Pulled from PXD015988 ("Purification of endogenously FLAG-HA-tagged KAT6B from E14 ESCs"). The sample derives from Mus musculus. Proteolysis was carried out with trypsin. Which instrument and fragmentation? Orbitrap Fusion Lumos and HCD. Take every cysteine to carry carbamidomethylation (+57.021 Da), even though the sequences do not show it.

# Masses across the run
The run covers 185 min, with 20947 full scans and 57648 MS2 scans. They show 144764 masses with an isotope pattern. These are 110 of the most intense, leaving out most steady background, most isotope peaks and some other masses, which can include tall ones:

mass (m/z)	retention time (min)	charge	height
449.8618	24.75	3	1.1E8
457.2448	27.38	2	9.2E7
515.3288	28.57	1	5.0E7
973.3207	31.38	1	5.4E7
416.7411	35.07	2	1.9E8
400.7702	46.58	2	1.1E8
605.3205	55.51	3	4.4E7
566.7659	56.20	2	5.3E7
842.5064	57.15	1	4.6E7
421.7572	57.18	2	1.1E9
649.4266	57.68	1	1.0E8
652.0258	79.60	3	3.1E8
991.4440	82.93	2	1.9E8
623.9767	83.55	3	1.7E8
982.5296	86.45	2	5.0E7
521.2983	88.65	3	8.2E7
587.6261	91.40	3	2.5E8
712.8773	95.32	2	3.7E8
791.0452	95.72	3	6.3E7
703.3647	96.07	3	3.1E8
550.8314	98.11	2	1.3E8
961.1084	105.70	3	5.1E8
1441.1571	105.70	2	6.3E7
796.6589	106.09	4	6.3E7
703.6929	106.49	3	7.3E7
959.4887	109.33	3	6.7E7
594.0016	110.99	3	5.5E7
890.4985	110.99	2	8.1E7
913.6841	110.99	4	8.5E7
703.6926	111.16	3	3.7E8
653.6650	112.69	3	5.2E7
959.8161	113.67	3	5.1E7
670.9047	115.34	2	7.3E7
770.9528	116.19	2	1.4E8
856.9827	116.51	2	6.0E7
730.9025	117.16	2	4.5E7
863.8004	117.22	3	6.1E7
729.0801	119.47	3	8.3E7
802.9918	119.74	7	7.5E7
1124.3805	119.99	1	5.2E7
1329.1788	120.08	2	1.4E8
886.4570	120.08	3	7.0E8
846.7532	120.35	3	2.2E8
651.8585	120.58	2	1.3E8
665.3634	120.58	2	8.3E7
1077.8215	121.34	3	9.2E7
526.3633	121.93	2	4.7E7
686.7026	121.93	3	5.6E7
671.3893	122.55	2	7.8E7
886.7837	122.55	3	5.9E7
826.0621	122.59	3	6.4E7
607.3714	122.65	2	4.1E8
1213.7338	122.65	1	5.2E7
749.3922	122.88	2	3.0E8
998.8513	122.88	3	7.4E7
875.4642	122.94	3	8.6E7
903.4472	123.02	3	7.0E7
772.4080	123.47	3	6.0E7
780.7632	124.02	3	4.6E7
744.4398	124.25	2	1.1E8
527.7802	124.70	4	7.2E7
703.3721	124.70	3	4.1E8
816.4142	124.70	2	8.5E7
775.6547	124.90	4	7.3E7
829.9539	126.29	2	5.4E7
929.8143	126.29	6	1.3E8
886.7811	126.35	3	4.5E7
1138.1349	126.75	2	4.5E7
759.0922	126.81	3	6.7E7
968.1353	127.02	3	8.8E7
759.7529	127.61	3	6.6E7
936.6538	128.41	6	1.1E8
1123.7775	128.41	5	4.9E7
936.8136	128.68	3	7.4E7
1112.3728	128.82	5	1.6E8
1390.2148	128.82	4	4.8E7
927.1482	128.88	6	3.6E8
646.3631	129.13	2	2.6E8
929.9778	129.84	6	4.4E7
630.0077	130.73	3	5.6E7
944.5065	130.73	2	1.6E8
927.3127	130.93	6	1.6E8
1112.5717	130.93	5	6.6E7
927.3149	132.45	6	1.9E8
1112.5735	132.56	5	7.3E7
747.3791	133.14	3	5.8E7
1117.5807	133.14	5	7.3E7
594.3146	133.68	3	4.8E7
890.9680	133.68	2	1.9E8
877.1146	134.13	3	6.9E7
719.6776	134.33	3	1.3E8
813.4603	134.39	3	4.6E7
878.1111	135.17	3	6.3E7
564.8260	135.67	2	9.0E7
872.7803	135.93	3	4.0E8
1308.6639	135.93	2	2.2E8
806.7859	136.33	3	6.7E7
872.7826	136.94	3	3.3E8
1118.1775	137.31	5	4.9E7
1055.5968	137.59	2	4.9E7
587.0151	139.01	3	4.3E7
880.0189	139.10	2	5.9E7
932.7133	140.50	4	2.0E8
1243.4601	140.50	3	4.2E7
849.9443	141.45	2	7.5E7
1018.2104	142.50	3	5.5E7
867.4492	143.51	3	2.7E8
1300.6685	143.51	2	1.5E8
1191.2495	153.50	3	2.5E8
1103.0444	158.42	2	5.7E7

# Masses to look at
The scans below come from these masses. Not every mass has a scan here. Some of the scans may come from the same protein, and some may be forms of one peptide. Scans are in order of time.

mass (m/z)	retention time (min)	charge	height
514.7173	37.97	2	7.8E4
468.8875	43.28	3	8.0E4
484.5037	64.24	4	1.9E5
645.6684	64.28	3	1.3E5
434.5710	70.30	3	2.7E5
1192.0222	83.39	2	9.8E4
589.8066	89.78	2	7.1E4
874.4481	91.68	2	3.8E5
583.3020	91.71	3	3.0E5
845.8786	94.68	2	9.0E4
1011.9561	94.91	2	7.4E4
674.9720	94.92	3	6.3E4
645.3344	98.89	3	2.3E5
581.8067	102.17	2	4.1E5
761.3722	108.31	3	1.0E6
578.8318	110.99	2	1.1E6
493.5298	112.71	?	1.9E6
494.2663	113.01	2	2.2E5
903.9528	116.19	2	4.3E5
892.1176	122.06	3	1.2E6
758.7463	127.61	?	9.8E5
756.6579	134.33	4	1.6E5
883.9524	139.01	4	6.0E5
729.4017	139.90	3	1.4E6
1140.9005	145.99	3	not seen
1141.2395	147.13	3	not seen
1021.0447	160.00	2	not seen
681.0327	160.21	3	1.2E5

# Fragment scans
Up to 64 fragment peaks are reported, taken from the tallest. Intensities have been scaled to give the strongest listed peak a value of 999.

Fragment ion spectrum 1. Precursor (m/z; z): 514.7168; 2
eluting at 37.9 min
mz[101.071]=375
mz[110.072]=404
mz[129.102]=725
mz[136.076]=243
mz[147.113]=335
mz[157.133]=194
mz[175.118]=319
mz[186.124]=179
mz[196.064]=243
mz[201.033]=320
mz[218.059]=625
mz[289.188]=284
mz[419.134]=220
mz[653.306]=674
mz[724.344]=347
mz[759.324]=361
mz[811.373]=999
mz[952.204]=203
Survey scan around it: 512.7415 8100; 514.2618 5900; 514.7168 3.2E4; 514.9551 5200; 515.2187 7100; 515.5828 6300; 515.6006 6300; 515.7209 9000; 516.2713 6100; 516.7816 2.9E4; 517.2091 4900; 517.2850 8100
Assigned peaks:
mz,ion
147.113,y1 +K
289.188,y3 +AA
653.306,y6 +CGF
724.344,y7 +A
811.373,y8 +S
218.059,b2 +GC
129.102,y1-H2O
Candidates, best first: {"GCSACGFAAK": 0.99}

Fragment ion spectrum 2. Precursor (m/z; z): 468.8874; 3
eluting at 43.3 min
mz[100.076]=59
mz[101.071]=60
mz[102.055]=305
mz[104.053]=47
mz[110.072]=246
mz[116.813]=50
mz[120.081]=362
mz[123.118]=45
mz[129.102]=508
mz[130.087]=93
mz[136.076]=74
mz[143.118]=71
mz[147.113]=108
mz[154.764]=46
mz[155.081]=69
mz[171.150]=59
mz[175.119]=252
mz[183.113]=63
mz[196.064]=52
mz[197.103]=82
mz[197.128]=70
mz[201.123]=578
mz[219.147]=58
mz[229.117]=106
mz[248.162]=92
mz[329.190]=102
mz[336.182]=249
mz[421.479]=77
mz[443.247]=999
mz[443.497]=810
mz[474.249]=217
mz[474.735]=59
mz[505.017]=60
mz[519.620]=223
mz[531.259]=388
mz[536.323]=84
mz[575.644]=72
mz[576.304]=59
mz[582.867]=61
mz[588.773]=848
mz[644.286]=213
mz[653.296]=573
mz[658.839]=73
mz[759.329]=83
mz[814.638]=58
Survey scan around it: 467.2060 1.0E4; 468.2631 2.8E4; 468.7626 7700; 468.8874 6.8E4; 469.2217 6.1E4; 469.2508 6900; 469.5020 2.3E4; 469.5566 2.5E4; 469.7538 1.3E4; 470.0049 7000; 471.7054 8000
Assigned peaks:
mz,ion
175.119,y1 +R
329.190,y3 +PG
336.182,y6++ +GER
531.259,y9++ +NFE
588.773,y10++ +D
653.296,y11++ +E
229.117,b2 +VE
644.286,y11-H2O++
201.123,a2
155.081,int(PG)
102.055,immonium E
120.081,immonium F
Candidates, best first: {"VEDNFEGERPGR": 0.99}

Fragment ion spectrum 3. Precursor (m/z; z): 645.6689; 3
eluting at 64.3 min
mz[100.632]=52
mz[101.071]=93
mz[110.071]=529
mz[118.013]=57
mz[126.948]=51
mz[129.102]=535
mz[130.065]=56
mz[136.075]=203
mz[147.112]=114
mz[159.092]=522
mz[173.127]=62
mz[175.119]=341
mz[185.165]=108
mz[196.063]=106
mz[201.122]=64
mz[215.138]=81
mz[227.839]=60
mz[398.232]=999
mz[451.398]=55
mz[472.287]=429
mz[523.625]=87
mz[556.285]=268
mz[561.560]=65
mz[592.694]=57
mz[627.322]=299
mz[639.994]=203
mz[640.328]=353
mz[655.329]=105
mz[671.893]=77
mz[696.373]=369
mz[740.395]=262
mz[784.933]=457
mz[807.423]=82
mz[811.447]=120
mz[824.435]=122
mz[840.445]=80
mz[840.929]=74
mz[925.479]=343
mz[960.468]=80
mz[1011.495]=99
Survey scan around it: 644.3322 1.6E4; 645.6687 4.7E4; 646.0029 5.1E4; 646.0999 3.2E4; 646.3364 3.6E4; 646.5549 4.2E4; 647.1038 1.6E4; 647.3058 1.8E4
Assigned peaks:
mz,ion
175.119,y1 +R
472.287,y4 +PSL
696.373,y6 +SH
824.435,y7 +Q
556.285,b5
627.322,b6 +A
740.395,b7 +L
811.447,b8 +A
925.479,b9 +N
807.423,y7-NH3
655.329,b12-NH3++
639.994,p-NH3+++
173.127,int(SL-CO)
201.122,int(SL)
101.071,immonium Q
110.071,immonium H
159.092,immonium W
640.328,p-NH3+++ M+1
Candidates, best first: {"RGDQVALANWQSHPSLR": 0.99}

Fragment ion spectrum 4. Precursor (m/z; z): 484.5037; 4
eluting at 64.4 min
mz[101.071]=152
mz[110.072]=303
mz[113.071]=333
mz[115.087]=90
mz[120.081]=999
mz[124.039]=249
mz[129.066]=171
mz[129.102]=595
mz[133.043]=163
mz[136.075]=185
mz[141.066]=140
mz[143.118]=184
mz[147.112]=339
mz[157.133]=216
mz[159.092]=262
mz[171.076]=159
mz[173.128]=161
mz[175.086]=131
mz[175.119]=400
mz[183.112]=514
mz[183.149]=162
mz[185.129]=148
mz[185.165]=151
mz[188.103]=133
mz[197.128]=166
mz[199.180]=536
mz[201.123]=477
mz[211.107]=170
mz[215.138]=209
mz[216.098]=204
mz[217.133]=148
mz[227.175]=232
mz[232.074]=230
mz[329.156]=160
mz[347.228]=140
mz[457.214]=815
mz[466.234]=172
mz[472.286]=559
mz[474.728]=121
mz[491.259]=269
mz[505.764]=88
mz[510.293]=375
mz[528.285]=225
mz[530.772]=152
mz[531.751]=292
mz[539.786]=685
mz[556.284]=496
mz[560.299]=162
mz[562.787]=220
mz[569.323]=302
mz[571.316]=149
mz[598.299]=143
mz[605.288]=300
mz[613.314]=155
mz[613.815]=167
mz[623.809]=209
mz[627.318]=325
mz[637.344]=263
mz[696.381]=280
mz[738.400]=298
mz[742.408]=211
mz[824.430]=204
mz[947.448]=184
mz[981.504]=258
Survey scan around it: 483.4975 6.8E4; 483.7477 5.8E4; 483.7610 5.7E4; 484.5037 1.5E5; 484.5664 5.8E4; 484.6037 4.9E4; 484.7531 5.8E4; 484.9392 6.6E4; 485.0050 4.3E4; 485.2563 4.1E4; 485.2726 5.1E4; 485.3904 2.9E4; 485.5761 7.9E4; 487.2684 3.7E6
Same neutral mass as scan 3, at another charge and at about the same time. Recurring here: scan 3's b5, b6, y1, y4, y6 and y7.
Assigned peaks:
mz,ion
175.119,y1 +R
472.286,y4 +PSL
696.381,y6 +SH
824.430,y7 +Q
505.764,y8++ +W
562.787,y9++ +N
598.299,y10++ +A
329.156,b3 +RGD
457.214,b4 +Q
556.284,b5 +V
627.318,b6 +A
528.285,a5
101.071,immonium Q
110.072,immonium H
159.092,immonium W
Candidates, best first: {"RGDQVALANWQSHPSLR": 0.99}

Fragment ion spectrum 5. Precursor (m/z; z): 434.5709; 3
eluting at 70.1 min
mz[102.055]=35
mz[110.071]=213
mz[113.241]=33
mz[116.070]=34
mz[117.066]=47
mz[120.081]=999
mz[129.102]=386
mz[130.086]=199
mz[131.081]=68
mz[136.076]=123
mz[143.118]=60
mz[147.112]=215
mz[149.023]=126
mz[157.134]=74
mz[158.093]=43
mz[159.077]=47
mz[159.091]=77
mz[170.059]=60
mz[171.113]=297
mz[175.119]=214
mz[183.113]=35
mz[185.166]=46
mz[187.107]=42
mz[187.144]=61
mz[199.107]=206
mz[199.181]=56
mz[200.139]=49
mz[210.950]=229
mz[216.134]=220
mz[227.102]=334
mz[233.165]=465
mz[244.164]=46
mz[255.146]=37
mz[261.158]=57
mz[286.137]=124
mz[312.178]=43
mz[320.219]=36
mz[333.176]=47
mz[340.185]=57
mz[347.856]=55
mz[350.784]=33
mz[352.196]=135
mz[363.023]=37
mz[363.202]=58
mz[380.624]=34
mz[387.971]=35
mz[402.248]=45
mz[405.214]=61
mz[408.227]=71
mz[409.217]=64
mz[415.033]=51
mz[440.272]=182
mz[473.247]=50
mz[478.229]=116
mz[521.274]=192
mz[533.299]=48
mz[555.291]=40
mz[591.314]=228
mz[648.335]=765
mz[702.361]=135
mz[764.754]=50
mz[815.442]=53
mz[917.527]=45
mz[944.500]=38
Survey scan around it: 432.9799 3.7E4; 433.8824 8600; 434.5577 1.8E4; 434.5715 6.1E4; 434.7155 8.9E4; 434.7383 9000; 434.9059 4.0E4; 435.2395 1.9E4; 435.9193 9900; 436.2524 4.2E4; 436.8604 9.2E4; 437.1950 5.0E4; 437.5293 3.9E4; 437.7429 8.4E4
Assigned peaks:
mz,ion
147.112,y1 +K
440.272,y3 +HR
555.291,y4 +D
702.361,y5 +F
815.442,y6 +L
408.227,y6++
944.500,y7 +E
521.274,y8++ +P
261.158,b2 +LF
129.102,y1-H2O
130.086,y1-NH3
233.165,a2
340.185,int(PEL)
102.055,immonium E
110.071,immonium H
120.081,immonium F
Candidates, best first: {"LFPELFDHRK": 0.99}

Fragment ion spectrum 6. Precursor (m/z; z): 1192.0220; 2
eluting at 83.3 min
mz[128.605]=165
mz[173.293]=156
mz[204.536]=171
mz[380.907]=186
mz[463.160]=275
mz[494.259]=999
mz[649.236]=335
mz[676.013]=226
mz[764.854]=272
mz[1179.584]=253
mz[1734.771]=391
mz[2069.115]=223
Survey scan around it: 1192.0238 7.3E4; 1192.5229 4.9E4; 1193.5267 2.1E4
Assigned peaks:
mz,ion
494.259,y4
1179.584,y11
463.160,b5
649.236,b6 +W
Candidates, best first: {"SGSCAWPAEEEPSTEATVPSYK": 0.60, "other": 0.40}

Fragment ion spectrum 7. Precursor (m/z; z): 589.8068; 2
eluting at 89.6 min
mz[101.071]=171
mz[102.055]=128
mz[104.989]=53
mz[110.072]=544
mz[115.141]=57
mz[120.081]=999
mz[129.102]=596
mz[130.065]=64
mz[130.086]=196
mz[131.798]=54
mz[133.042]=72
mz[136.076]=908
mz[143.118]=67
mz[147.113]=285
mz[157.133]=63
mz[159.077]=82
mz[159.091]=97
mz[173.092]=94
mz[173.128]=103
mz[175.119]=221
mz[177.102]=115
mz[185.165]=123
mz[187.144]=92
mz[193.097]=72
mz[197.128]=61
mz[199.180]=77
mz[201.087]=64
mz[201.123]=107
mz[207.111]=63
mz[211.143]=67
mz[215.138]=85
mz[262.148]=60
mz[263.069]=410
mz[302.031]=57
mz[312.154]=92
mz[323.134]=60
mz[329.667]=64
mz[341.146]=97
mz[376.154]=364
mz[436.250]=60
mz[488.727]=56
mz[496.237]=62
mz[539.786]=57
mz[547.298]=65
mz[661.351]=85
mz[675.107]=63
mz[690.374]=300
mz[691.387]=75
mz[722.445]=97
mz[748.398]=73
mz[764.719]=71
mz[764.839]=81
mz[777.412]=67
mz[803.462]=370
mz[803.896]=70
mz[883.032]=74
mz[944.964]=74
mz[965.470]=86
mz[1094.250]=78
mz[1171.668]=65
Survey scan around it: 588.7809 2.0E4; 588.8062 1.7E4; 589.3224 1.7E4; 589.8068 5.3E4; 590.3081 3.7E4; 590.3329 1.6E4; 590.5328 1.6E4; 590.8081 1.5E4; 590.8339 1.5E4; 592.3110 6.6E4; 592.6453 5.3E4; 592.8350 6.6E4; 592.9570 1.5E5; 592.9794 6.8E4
Assigned peaks:
mz,ion
175.119,y1 +R
262.148,y2 +S
690.374,y6
803.462,y7 +L
263.069,b2 +M(+15.99)D
376.154,b3 +L
312.154,b3-CH4SO
102.055,immonium E
Candidates, best first: {"M(+15.99)DLLSLEVSR": 0.98}

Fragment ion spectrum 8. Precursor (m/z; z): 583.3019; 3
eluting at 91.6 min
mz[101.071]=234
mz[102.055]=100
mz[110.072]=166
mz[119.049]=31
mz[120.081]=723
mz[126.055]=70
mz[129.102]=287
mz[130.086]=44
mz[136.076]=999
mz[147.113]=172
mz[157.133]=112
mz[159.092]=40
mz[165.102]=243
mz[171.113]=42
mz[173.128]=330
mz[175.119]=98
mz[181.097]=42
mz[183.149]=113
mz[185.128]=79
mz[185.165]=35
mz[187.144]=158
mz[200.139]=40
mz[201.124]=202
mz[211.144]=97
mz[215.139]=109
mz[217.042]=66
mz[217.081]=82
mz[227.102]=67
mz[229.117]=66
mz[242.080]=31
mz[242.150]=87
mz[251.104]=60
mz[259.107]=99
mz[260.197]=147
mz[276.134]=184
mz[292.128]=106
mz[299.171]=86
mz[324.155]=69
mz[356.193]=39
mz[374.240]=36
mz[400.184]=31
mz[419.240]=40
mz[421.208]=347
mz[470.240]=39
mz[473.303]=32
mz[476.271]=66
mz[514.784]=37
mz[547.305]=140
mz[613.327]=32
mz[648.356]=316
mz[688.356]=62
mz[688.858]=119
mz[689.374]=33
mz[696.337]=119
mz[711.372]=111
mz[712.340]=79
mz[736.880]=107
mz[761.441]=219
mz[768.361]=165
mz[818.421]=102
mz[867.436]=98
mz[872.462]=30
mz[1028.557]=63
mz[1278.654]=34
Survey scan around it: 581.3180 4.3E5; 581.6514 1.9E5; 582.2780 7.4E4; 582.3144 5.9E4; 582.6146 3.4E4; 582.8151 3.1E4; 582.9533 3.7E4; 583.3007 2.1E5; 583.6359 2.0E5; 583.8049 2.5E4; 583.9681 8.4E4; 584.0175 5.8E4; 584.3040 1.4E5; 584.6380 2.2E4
Assigned peaks:
mz,ion
147.113,y1 +K
260.197,y2 +L
476.271,y4 +SE
547.305,y5 +A
648.356,y6 +T
761.441,y7 +L
1278.654,y11
688.356,y12++ +P
736.880,y13++ +P
276.134,b2 +FQ
470.240,b4 +PP
696.337,b6 +PE
129.102,y1-H2O
130.086,y1-NH3
872.462,y8-NH3
259.107,b2-NH3
187.144,int(LT-CO)
215.139,int(LT)
217.081,int(SE)
227.102,int(PE)
242.150,int(QL)
292.128,int(YQ)
324.155,int(PPE)
421.208,int(PPPE)
101.071,immonium Q
102.055,immonium E
120.081,immonium F
136.076,immonium Y
Candidates, best first: {"FQPPPEYQLTASELK": 0.99}

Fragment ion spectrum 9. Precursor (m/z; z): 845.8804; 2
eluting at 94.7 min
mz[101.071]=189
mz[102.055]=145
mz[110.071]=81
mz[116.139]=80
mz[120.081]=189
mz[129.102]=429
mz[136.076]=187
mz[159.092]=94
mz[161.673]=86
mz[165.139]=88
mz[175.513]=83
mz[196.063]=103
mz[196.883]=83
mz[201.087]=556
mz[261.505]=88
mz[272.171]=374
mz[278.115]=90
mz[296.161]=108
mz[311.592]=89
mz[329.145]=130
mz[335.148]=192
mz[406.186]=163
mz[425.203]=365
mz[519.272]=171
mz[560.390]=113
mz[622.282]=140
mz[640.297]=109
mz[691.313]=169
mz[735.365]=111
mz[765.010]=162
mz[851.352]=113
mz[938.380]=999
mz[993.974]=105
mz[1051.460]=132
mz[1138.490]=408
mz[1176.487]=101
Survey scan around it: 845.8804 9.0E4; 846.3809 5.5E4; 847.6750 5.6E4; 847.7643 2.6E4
Assigned peaks:
mz,ion
335.148,y2 +CR
406.186,y3 +A
519.272,y4 +L
691.313,y6 +GD
851.352,y7 +C
938.380,y8 +S
1051.460,y9 +L
1138.490,y10 +S
296.161,b3 +(-17.03)-QIA
425.203,b4 +E
640.297,b6 +QS
622.282,b6-H2O
735.365,b7-H2O
201.087,int(AE)
329.145,int(AEQ)
101.071,immonium Q
102.055,immonium E
Candidates, best first: {"(-17.03)-QIAEQSLSCGDLACR": 0.99}

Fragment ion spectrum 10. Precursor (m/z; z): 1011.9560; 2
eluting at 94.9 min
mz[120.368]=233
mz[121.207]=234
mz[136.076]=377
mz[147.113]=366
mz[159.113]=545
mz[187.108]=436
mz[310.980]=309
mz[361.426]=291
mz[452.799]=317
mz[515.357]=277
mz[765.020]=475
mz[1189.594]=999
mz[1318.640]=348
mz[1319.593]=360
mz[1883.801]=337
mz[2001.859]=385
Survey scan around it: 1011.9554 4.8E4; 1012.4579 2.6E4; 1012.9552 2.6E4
Assigned peaks:
mz,ion
147.113,y1 +K
1189.594,y10
1318.640,y11 +E
187.108,b2 +SV
159.113,a2
Candidates, best first: {"SVEEEMELQEETLEAEK": 0.90}

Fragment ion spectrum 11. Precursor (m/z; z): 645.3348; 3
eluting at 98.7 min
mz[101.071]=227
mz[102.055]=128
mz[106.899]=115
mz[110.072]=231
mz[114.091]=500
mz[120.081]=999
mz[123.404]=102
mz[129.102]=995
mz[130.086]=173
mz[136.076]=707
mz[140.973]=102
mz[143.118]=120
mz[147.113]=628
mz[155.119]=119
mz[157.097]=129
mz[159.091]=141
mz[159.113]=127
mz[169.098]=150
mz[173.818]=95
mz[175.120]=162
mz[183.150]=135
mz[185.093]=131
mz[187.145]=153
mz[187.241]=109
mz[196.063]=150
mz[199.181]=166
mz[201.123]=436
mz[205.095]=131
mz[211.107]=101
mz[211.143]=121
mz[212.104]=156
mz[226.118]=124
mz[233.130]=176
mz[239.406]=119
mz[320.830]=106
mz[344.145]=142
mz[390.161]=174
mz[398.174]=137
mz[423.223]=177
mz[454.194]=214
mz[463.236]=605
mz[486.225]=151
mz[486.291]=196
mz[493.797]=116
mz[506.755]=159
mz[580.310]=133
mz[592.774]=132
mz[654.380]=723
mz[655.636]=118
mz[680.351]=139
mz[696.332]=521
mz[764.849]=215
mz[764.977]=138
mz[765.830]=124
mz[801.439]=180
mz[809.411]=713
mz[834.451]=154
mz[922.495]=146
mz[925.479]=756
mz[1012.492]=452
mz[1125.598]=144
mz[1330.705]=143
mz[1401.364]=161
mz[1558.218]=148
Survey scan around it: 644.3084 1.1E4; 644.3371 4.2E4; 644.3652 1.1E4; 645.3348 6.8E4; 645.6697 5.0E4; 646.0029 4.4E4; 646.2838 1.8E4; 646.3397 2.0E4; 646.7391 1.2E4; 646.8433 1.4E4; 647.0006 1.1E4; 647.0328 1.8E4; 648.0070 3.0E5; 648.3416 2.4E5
Assigned peaks:
mz,ion
147.113,y1 +K
423.223,y3 +FE
925.479,y7
463.236,y7++
1012.492,y8 +S
506.755,y8++
1125.598,y9 +L
696.332,b7
809.411,b8 +L
922.495,b9 +L
129.102,y1-H2O
130.086,y1-NH3
226.118,b2-NH3
157.097,int(PS-CO)
185.093,int(PS)
201.123,int(LS)
212.104,int(NP)
454.194,int(PPSGD)
102.055,immonium E
120.081,immonium F
136.076,immonium Y
Candidates, best first: {"KNPPSGDLLSPYELFEK": 0.90}

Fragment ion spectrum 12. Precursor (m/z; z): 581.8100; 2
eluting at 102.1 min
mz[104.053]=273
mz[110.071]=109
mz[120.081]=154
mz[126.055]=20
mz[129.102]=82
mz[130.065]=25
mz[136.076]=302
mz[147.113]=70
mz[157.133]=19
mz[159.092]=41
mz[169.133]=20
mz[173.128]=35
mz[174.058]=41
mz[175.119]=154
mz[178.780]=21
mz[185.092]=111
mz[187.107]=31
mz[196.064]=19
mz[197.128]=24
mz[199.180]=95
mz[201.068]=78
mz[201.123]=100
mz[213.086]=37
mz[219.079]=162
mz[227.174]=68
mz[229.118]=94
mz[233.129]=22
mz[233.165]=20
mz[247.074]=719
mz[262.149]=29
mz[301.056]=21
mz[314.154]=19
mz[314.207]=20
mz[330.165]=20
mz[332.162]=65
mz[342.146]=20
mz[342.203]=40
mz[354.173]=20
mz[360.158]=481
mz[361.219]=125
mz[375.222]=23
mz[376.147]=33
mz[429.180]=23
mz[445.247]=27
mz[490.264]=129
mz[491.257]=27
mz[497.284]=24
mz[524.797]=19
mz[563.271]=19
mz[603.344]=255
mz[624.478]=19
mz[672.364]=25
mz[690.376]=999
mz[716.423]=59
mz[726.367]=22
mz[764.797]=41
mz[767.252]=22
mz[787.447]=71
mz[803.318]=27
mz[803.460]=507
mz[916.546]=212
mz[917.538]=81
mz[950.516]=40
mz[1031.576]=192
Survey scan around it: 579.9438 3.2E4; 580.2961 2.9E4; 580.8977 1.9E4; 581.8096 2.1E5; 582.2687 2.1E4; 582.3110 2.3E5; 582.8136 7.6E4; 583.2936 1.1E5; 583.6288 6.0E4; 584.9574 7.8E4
Compared with scan 7, this peptide measures about 15.99 Da lighter. Shared peaks include that scan's y1, y2, y6 and y7. Shifted by that mass: that scan's b2 to 247.074, b3 to 360.158.
Assigned peaks:
mz,ion
175.119,y1 +R
262.149,y2 +S
361.219,y3 +V
490.264,y4 +E
603.344,y5 +L
690.376,y6 +S
803.460,y7 +L
916.546,y8 +L
1031.576,y9 +D
247.074,b2 +MD
360.158,b3 +L
672.364,y6-H2O
342.146,b3-H2O
219.079,a2
332.162,a3
173.128,int(LS-CO)
187.107,int(VS)
199.180,int(LL-CO)
201.123,int(LS)
227.174,int(LL)
229.118,int(DL)
314.207,int(LLS)
330.165,int(SLE)
342.203,int(DLL)
104.053,immonium M
Candidates, best first: {"MDLLSLEVSR": 0.99}

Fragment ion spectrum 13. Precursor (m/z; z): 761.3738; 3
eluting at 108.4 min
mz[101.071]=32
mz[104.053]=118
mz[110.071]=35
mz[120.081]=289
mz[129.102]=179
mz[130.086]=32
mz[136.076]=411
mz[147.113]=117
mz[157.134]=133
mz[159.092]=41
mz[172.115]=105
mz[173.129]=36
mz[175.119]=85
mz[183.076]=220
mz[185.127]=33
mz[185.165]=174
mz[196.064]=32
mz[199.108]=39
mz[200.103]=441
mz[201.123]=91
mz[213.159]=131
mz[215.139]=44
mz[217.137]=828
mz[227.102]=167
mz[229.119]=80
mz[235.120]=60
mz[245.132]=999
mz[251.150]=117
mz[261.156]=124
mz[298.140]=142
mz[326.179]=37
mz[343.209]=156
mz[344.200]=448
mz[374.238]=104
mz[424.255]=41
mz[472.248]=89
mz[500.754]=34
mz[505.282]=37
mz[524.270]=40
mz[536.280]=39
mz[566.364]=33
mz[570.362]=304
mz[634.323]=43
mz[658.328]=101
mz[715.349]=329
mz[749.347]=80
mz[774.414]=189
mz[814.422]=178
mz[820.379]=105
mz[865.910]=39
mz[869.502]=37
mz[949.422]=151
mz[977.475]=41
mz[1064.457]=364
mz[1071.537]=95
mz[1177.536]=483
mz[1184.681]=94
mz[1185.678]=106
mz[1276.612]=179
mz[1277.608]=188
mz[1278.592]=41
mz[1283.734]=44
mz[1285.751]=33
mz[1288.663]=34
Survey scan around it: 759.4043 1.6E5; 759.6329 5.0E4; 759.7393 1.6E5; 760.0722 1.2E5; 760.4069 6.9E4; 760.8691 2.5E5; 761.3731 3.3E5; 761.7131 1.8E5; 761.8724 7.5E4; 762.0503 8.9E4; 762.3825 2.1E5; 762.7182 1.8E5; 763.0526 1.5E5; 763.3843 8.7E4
Assigned peaks:
mz,ion
175.119,y1 +R
343.209,y3 +PA
472.248,y4 +E
658.328,y5 +W
715.349,y6 +G
814.422,y7 +V
977.475,y8 +Y
251.150,b2 +LH
774.414,b7
500.754,b9++ +PE
1071.537,b10 +A
536.280,b10++
326.179,y3-NH3
298.140,int(PEA)
524.270,int(PESPL)
110.071,immonium H
120.081,immonium F
136.076,immonium Y
159.092,immonium W
Candidates, best first: {"LHPESPLPEAFSYVGWEPAR": 0.90}

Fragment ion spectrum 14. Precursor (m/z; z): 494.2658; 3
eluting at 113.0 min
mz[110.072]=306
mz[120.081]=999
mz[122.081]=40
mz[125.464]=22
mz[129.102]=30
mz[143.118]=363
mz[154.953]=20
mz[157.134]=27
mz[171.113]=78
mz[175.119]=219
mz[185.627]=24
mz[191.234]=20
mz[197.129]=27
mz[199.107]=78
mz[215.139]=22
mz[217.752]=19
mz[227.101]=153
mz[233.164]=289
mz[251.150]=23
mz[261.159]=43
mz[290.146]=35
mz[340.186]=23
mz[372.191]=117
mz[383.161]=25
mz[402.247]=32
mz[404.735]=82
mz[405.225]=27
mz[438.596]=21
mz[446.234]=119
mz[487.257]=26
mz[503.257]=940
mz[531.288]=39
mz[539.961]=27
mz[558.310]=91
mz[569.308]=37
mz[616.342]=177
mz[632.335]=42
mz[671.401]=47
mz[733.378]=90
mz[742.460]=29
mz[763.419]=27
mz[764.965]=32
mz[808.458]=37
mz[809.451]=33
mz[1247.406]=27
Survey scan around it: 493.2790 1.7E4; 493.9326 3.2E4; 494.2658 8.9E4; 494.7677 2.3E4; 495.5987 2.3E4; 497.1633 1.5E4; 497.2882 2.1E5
Assigned peaks:
mz,ion
175.119,y1 +R
402.247,y3 +NL
531.288,y4 +E
632.335,y5 +T
733.378,y6 +T
261.159,b2 +LF
487.257,b4 +PE
233.164,a2
340.186,int(PEL)
120.081,immonium F
Candidates, best first: {"LFPELFTTENLR at M+1": 0.95}

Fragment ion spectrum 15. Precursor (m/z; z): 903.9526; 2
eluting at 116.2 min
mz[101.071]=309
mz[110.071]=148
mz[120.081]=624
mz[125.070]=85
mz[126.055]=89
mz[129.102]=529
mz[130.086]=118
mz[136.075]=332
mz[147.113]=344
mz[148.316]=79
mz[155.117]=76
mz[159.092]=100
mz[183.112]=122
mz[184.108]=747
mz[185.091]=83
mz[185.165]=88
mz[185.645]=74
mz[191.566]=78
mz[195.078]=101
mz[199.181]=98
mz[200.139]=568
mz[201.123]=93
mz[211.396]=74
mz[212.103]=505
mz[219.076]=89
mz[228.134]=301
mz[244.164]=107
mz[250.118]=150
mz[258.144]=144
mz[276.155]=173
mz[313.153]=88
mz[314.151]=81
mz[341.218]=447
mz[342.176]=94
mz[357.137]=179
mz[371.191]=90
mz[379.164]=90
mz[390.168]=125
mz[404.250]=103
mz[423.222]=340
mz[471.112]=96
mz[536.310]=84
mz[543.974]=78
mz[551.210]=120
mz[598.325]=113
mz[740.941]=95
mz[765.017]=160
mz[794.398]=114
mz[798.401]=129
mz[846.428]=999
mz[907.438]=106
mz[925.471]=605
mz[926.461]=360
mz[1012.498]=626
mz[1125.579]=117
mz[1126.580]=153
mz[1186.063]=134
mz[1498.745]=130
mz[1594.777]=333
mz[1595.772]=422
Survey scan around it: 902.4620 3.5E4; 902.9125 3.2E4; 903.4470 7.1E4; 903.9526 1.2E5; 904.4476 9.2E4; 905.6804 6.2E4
Assigned peaks:
mz,ion
147.113,y1 +K
276.155,y2 +E
423.222,y3 +F
536.310,y4 +L
925.471,y7 +PYE
1012.498,y8 +S
1125.579,y9 +L
1594.777,y14
846.428,y15++ +P
212.103,b2 +NP
794.398,b8
129.102,y1-H2O
130.086,y1-NH3
258.144,y2-H2O
195.078,b2-NH3
379.164,b4-NH3
551.210,b6-NH3
184.108,a2
183.112,int(LS-H2O)
185.091,int(PS)
201.123,int(LS)
357.137,int(PSGD)
390.168,int(PYE)
120.081,immonium F
136.075,immonium Y
1126.580,y9 M+1
1595.772,y14 M+1
Candidates, best first: {"NPPSGDLLSPYELFEK at M+1": 0.99}

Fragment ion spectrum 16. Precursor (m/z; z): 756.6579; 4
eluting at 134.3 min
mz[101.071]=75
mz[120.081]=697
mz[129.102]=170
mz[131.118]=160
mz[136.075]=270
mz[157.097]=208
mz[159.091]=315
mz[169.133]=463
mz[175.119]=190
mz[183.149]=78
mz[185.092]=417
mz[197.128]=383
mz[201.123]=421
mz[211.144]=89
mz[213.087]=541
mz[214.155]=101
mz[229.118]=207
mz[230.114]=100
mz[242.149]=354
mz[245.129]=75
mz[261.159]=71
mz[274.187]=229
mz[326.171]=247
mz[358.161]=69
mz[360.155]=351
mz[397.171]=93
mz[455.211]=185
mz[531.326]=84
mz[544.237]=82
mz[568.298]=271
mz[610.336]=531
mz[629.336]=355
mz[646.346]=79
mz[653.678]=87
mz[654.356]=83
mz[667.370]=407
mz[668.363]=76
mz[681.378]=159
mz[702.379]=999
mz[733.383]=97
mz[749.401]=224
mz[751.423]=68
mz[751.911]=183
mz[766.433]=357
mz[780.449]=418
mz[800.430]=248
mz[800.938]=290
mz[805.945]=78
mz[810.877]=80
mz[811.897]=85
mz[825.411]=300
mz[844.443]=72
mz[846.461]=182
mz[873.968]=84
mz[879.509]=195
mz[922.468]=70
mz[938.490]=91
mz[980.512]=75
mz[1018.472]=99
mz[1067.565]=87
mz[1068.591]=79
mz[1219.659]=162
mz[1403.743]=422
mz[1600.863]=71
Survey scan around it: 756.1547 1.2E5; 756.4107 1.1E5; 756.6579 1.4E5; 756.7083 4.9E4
Assigned peaks:
mz,ion
175.119,y1 +R
274.187,y2 +V
531.326,y4 +KE
646.346,y5 +D
733.383,y6 +S
245.129,y6+++
846.461,y7 +L
1219.659,y10 +PYL
610.336,y10++
1403.743,y12 +PS
702.379,y12++
751.911,y13++ +V
800.430,y14++ +P
873.968,y15++ +F
653.678,y17+++ +PD
211.144,b2 +IP
568.298,b5 +LDE
681.378,b6 +L
780.449,b7 +V
879.509,b8 +V
629.336,y5-NH3
922.468,y16-H2O++
1600.863,b15-H2O
183.149,a2
157.097,int(PS-CO)
169.133,int(VP-CO)
185.092,int(PS)
197.128,int(VP)
201.123,int(LS)
213.087,int(PD)
229.118,int(LD)
326.171,int(PLD)
358.161,int(LDE)
360.155,int(PDF)
397.171,int(PSPD)
455.211,int(PLDE)
544.237,int(PSPDF)
120.081,immonium F
136.075,immonium Y
800.938,y14++ M+1
Candidates, best first: {"IPLDELVVPSPDFPVPSPYLLSDKEVR at M+2": 0.99}

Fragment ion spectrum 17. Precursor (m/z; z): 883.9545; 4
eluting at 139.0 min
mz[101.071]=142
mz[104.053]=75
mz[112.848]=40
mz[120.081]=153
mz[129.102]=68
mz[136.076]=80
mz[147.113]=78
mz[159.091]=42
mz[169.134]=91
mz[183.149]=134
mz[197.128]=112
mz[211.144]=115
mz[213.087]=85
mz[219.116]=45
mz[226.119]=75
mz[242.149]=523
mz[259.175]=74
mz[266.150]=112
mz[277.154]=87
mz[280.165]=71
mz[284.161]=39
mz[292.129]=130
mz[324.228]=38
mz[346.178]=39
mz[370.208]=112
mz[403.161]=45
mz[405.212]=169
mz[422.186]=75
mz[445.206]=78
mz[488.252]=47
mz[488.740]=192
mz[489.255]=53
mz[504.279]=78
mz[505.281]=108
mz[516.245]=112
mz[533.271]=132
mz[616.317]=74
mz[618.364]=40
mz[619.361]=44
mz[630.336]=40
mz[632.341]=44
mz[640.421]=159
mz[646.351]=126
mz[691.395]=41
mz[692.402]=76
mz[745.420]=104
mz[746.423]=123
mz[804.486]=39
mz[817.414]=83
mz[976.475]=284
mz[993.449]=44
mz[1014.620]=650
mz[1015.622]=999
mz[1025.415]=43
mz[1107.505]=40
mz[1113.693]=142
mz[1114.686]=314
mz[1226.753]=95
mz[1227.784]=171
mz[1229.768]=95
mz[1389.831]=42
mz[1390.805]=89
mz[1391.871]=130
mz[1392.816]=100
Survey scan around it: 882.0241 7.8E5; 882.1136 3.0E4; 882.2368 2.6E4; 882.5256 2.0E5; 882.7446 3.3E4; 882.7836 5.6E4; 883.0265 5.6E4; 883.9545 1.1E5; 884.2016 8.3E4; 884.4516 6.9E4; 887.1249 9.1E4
Assigned peaks:
mz,ion
147.113,y1 +K
976.475,y9
488.740,y9++
1107.505,y10 +M
640.421,b5
129.102,y1-H2O
101.071,immonium Q
104.053,immonium M
120.081,immonium F
159.091,immonium W
Candidates, best first: {"KIWLVPIDFDKLEIPQPDFEMPGSDCLLSK at M+2": 0.35, "other": 0.65}

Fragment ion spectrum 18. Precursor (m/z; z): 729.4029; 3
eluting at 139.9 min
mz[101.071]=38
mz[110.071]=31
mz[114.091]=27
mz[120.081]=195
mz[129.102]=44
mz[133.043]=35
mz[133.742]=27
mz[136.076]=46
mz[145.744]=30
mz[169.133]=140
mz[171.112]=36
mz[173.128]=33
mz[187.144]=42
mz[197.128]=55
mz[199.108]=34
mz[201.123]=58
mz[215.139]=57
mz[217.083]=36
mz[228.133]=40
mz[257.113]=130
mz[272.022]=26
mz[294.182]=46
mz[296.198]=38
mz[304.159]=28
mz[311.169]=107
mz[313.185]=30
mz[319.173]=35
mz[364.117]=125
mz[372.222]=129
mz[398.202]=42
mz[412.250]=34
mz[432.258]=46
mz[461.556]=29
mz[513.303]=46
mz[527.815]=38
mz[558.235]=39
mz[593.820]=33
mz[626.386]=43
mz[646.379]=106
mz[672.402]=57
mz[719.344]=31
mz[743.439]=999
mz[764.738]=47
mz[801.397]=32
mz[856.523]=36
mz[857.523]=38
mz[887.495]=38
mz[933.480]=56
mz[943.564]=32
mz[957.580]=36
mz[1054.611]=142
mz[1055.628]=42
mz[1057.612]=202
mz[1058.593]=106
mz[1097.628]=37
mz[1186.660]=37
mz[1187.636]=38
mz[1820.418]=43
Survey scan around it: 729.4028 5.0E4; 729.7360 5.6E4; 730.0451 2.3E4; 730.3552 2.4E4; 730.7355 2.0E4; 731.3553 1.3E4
Assigned peaks:
mz,ion
319.173,y3 +SGR
432.258,y4 +L
646.379,y6 +TL
743.439,y7 +P
372.222,y7++
856.523,y8 +I
943.564,y9 +S
1057.612,y10 +N
215.139,b2 +LT
513.303,b5 +VQA
626.386,b6 +L
933.480,b8 +FC
197.128,b2-H2O
296.198,b3-H2O
187.144,a2
171.112,int(PT-CO)
173.128,int(TV-CO)
199.108,int(PT)
201.123,int(TV)
228.133,int(VQ)
311.169,int(PVN)
313.185,int(QAL)
398.202,int(PVNS)
101.071,immonium Q
120.081,immonium F
133.043,immonium C(cam)
857.523,y8 M+1
Candidates, best first: {"LTVQALFCPVNSIPTLLSGR": 0.99}

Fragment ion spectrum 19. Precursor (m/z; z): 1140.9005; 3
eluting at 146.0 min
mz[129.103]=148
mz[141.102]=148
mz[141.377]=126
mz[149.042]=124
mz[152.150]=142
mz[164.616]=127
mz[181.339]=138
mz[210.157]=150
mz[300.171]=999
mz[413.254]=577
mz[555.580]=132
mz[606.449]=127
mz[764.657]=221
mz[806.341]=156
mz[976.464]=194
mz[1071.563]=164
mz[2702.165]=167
Assigned peaks:
mz,ion
976.464,y9
806.341,y14++
300.171,b2 +IW
413.254,b3 +L
129.103,y1-H2O
Candidates, best first: {"IWLVPIDFDKLEIPQPDFEM(+15.99)PGSDCLLSK at M+2": 0.55, "other": 0.45}

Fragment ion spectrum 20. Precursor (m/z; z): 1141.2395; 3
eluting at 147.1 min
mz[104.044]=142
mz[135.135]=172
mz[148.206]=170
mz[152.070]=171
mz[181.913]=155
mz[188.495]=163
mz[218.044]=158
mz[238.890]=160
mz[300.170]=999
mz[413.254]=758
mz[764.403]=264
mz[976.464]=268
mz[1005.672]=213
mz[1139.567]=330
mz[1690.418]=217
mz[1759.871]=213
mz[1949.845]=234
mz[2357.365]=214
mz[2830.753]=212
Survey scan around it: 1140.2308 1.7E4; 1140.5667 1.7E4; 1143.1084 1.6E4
Assigned peaks:
mz,ion
976.464,y9
300.170,b2 +IW
413.254,b3 +L
Candidates, best first: {"IWLVPIDFDKLEIPQPDFEM(+15.99)PGSDCLLSK at M+3": 0.60, "other": 0.40}

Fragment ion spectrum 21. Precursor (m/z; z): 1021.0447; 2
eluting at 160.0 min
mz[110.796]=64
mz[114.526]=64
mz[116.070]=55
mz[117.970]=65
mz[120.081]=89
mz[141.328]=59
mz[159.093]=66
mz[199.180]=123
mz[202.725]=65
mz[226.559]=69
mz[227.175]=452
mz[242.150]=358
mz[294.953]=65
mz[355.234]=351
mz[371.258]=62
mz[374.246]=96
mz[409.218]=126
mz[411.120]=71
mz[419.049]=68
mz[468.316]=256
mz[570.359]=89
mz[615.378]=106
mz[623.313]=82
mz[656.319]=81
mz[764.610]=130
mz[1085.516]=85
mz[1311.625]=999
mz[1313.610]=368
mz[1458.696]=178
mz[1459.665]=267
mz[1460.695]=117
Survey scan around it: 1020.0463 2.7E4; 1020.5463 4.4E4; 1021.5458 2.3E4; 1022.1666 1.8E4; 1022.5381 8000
Assigned peaks:
mz,ion
409.218,y3 +FSR
623.313,y5 +VD
1085.516,y9
1311.625,y11 +PE
656.319,y11++
1458.696,y12 +F
227.175,b2 +LL
468.316,b4 +LQ
199.180,a2
242.150,int(LQ)
355.234,int(LLQ)
120.081,immonium F
Candidates, best first: {"LLLQLFPELFSDVDFSR at M+2": 0.90}

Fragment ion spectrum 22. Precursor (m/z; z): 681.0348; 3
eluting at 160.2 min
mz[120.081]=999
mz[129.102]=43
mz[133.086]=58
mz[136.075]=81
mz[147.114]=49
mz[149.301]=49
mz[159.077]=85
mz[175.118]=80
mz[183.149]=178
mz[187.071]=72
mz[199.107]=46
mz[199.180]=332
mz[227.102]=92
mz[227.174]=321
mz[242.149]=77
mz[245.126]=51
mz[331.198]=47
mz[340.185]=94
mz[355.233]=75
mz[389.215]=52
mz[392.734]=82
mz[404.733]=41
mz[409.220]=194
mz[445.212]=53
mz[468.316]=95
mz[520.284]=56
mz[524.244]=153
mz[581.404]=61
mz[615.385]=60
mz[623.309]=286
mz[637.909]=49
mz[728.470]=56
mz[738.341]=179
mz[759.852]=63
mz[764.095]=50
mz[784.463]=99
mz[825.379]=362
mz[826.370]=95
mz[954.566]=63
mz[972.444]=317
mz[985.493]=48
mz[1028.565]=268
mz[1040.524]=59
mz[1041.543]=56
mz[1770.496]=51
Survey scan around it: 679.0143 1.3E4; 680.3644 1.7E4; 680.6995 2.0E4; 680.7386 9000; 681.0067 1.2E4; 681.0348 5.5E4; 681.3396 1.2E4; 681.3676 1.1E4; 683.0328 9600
Assigned peaks:
mz,ion
175.118,y1 +R
409.220,y3 +FS
524.244,y4 +D
623.309,y5 +V
738.341,y6 +D
825.379,y7 +S
972.444,y8 +F
227.174,b2 +LL
468.316,b4 +LQ
581.404,b5 +L
728.470,b6 +F
954.566,b8 +PE
245.126,y2-NH3
199.180,a2
199.107,int(PE-CO)
227.102,int(PE)
242.149,int(LQ)
340.185,int(PEL)
355.233,int(LLQ)
389.215,int(QLF)
120.081,immonium F
Candidates, best first: {"LLLQLFPELFSDVDFSR at M+2": 0.99}

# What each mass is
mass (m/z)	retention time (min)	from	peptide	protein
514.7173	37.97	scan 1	GCSACGFAAK	Bend3
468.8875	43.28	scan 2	VEDNFEGERPGR	Bend3
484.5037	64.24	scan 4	RGDQVALANWQSHPSLR	Eif2b4
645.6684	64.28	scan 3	RGDQVALANWQSHPSLR	Eif2b4
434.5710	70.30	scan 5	LFPELFDHRK	Bend3
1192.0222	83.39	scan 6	SGSCAWPAEEEPSTEATVPSYK (uncertain)	Bend3, if the peptide is right
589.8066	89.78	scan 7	M(+15.99)DLLSLEVSR	Bend3
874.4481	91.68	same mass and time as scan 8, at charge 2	FQPPPEYQLTASELK	Bend3
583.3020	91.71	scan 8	FQPPPEYQLTASELK	Bend3
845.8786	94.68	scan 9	(-17.03)-QIAEQSLSCGDLACR	Bend3
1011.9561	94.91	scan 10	SVEEEMELQEETLEAEK	Slc7a3
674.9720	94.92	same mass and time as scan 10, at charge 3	SVEEEMELQEETLEAEK	Slc7a3
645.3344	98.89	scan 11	KNPPSGDLLSPYELFEK	Bend3
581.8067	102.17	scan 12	MDLLSLEVSR	Bend3
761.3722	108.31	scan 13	LHPESPLPEAFSYVGWEPAR	Slc7a3
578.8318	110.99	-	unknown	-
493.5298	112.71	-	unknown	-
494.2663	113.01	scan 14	LFPELFTTENLR at M+1	Bend3
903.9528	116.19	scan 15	NPPSGDLLSPYELFEK at M+1	Bend3
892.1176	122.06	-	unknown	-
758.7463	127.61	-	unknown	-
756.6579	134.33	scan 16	IPLDELVVPSPDFPVPSPYLLSDKEVR at M+2	Bend3
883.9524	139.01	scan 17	KIWLVPIDFDKLEIPQPDFEMPGSDCLLSK at M+2 (only a guess)	Bend3, if the peptide is right
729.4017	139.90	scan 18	LTVQALFCPVNSIPTLLSGR	Slc7a3
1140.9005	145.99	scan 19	IWLVPIDFDKLEIPQPDFEM(+15.99)PGSDCLLSK at M+2 (uncertain)	Bend3, if the peptide is right
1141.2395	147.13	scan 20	IWLVPIDFDKLEIPQPDFEM(+15.99)PGSDCLLSK at M+3 (uncertain)	Bend3, if the peptide is right
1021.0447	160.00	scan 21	LLLQLFPELFSDVDFSR at M+2	Bend3
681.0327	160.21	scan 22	LLLQLFPELFSDVDFSR at M+2	Bend3

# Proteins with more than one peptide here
- Scans 1, 2, 5, 7, 8, 9, 11, 12, 14, 15, 16, 21 and 22: 11 peptides of BEN domain-containing protein 3 (Bend3, Q6PAL0). These scans cover residues 140-156, 214-223, 237-293, 415-424, 510-521, 698-724 and 744-755 of its 825 residues. Scans 6, 17, 19 and 20 may belong here too.
- Scans 10, 13 and 18: 3 peptides of Cationic amino acid transporter 3 (Slc7a3, P70423). These scans cover residues 315-334 and 438-474 of its 618 residues.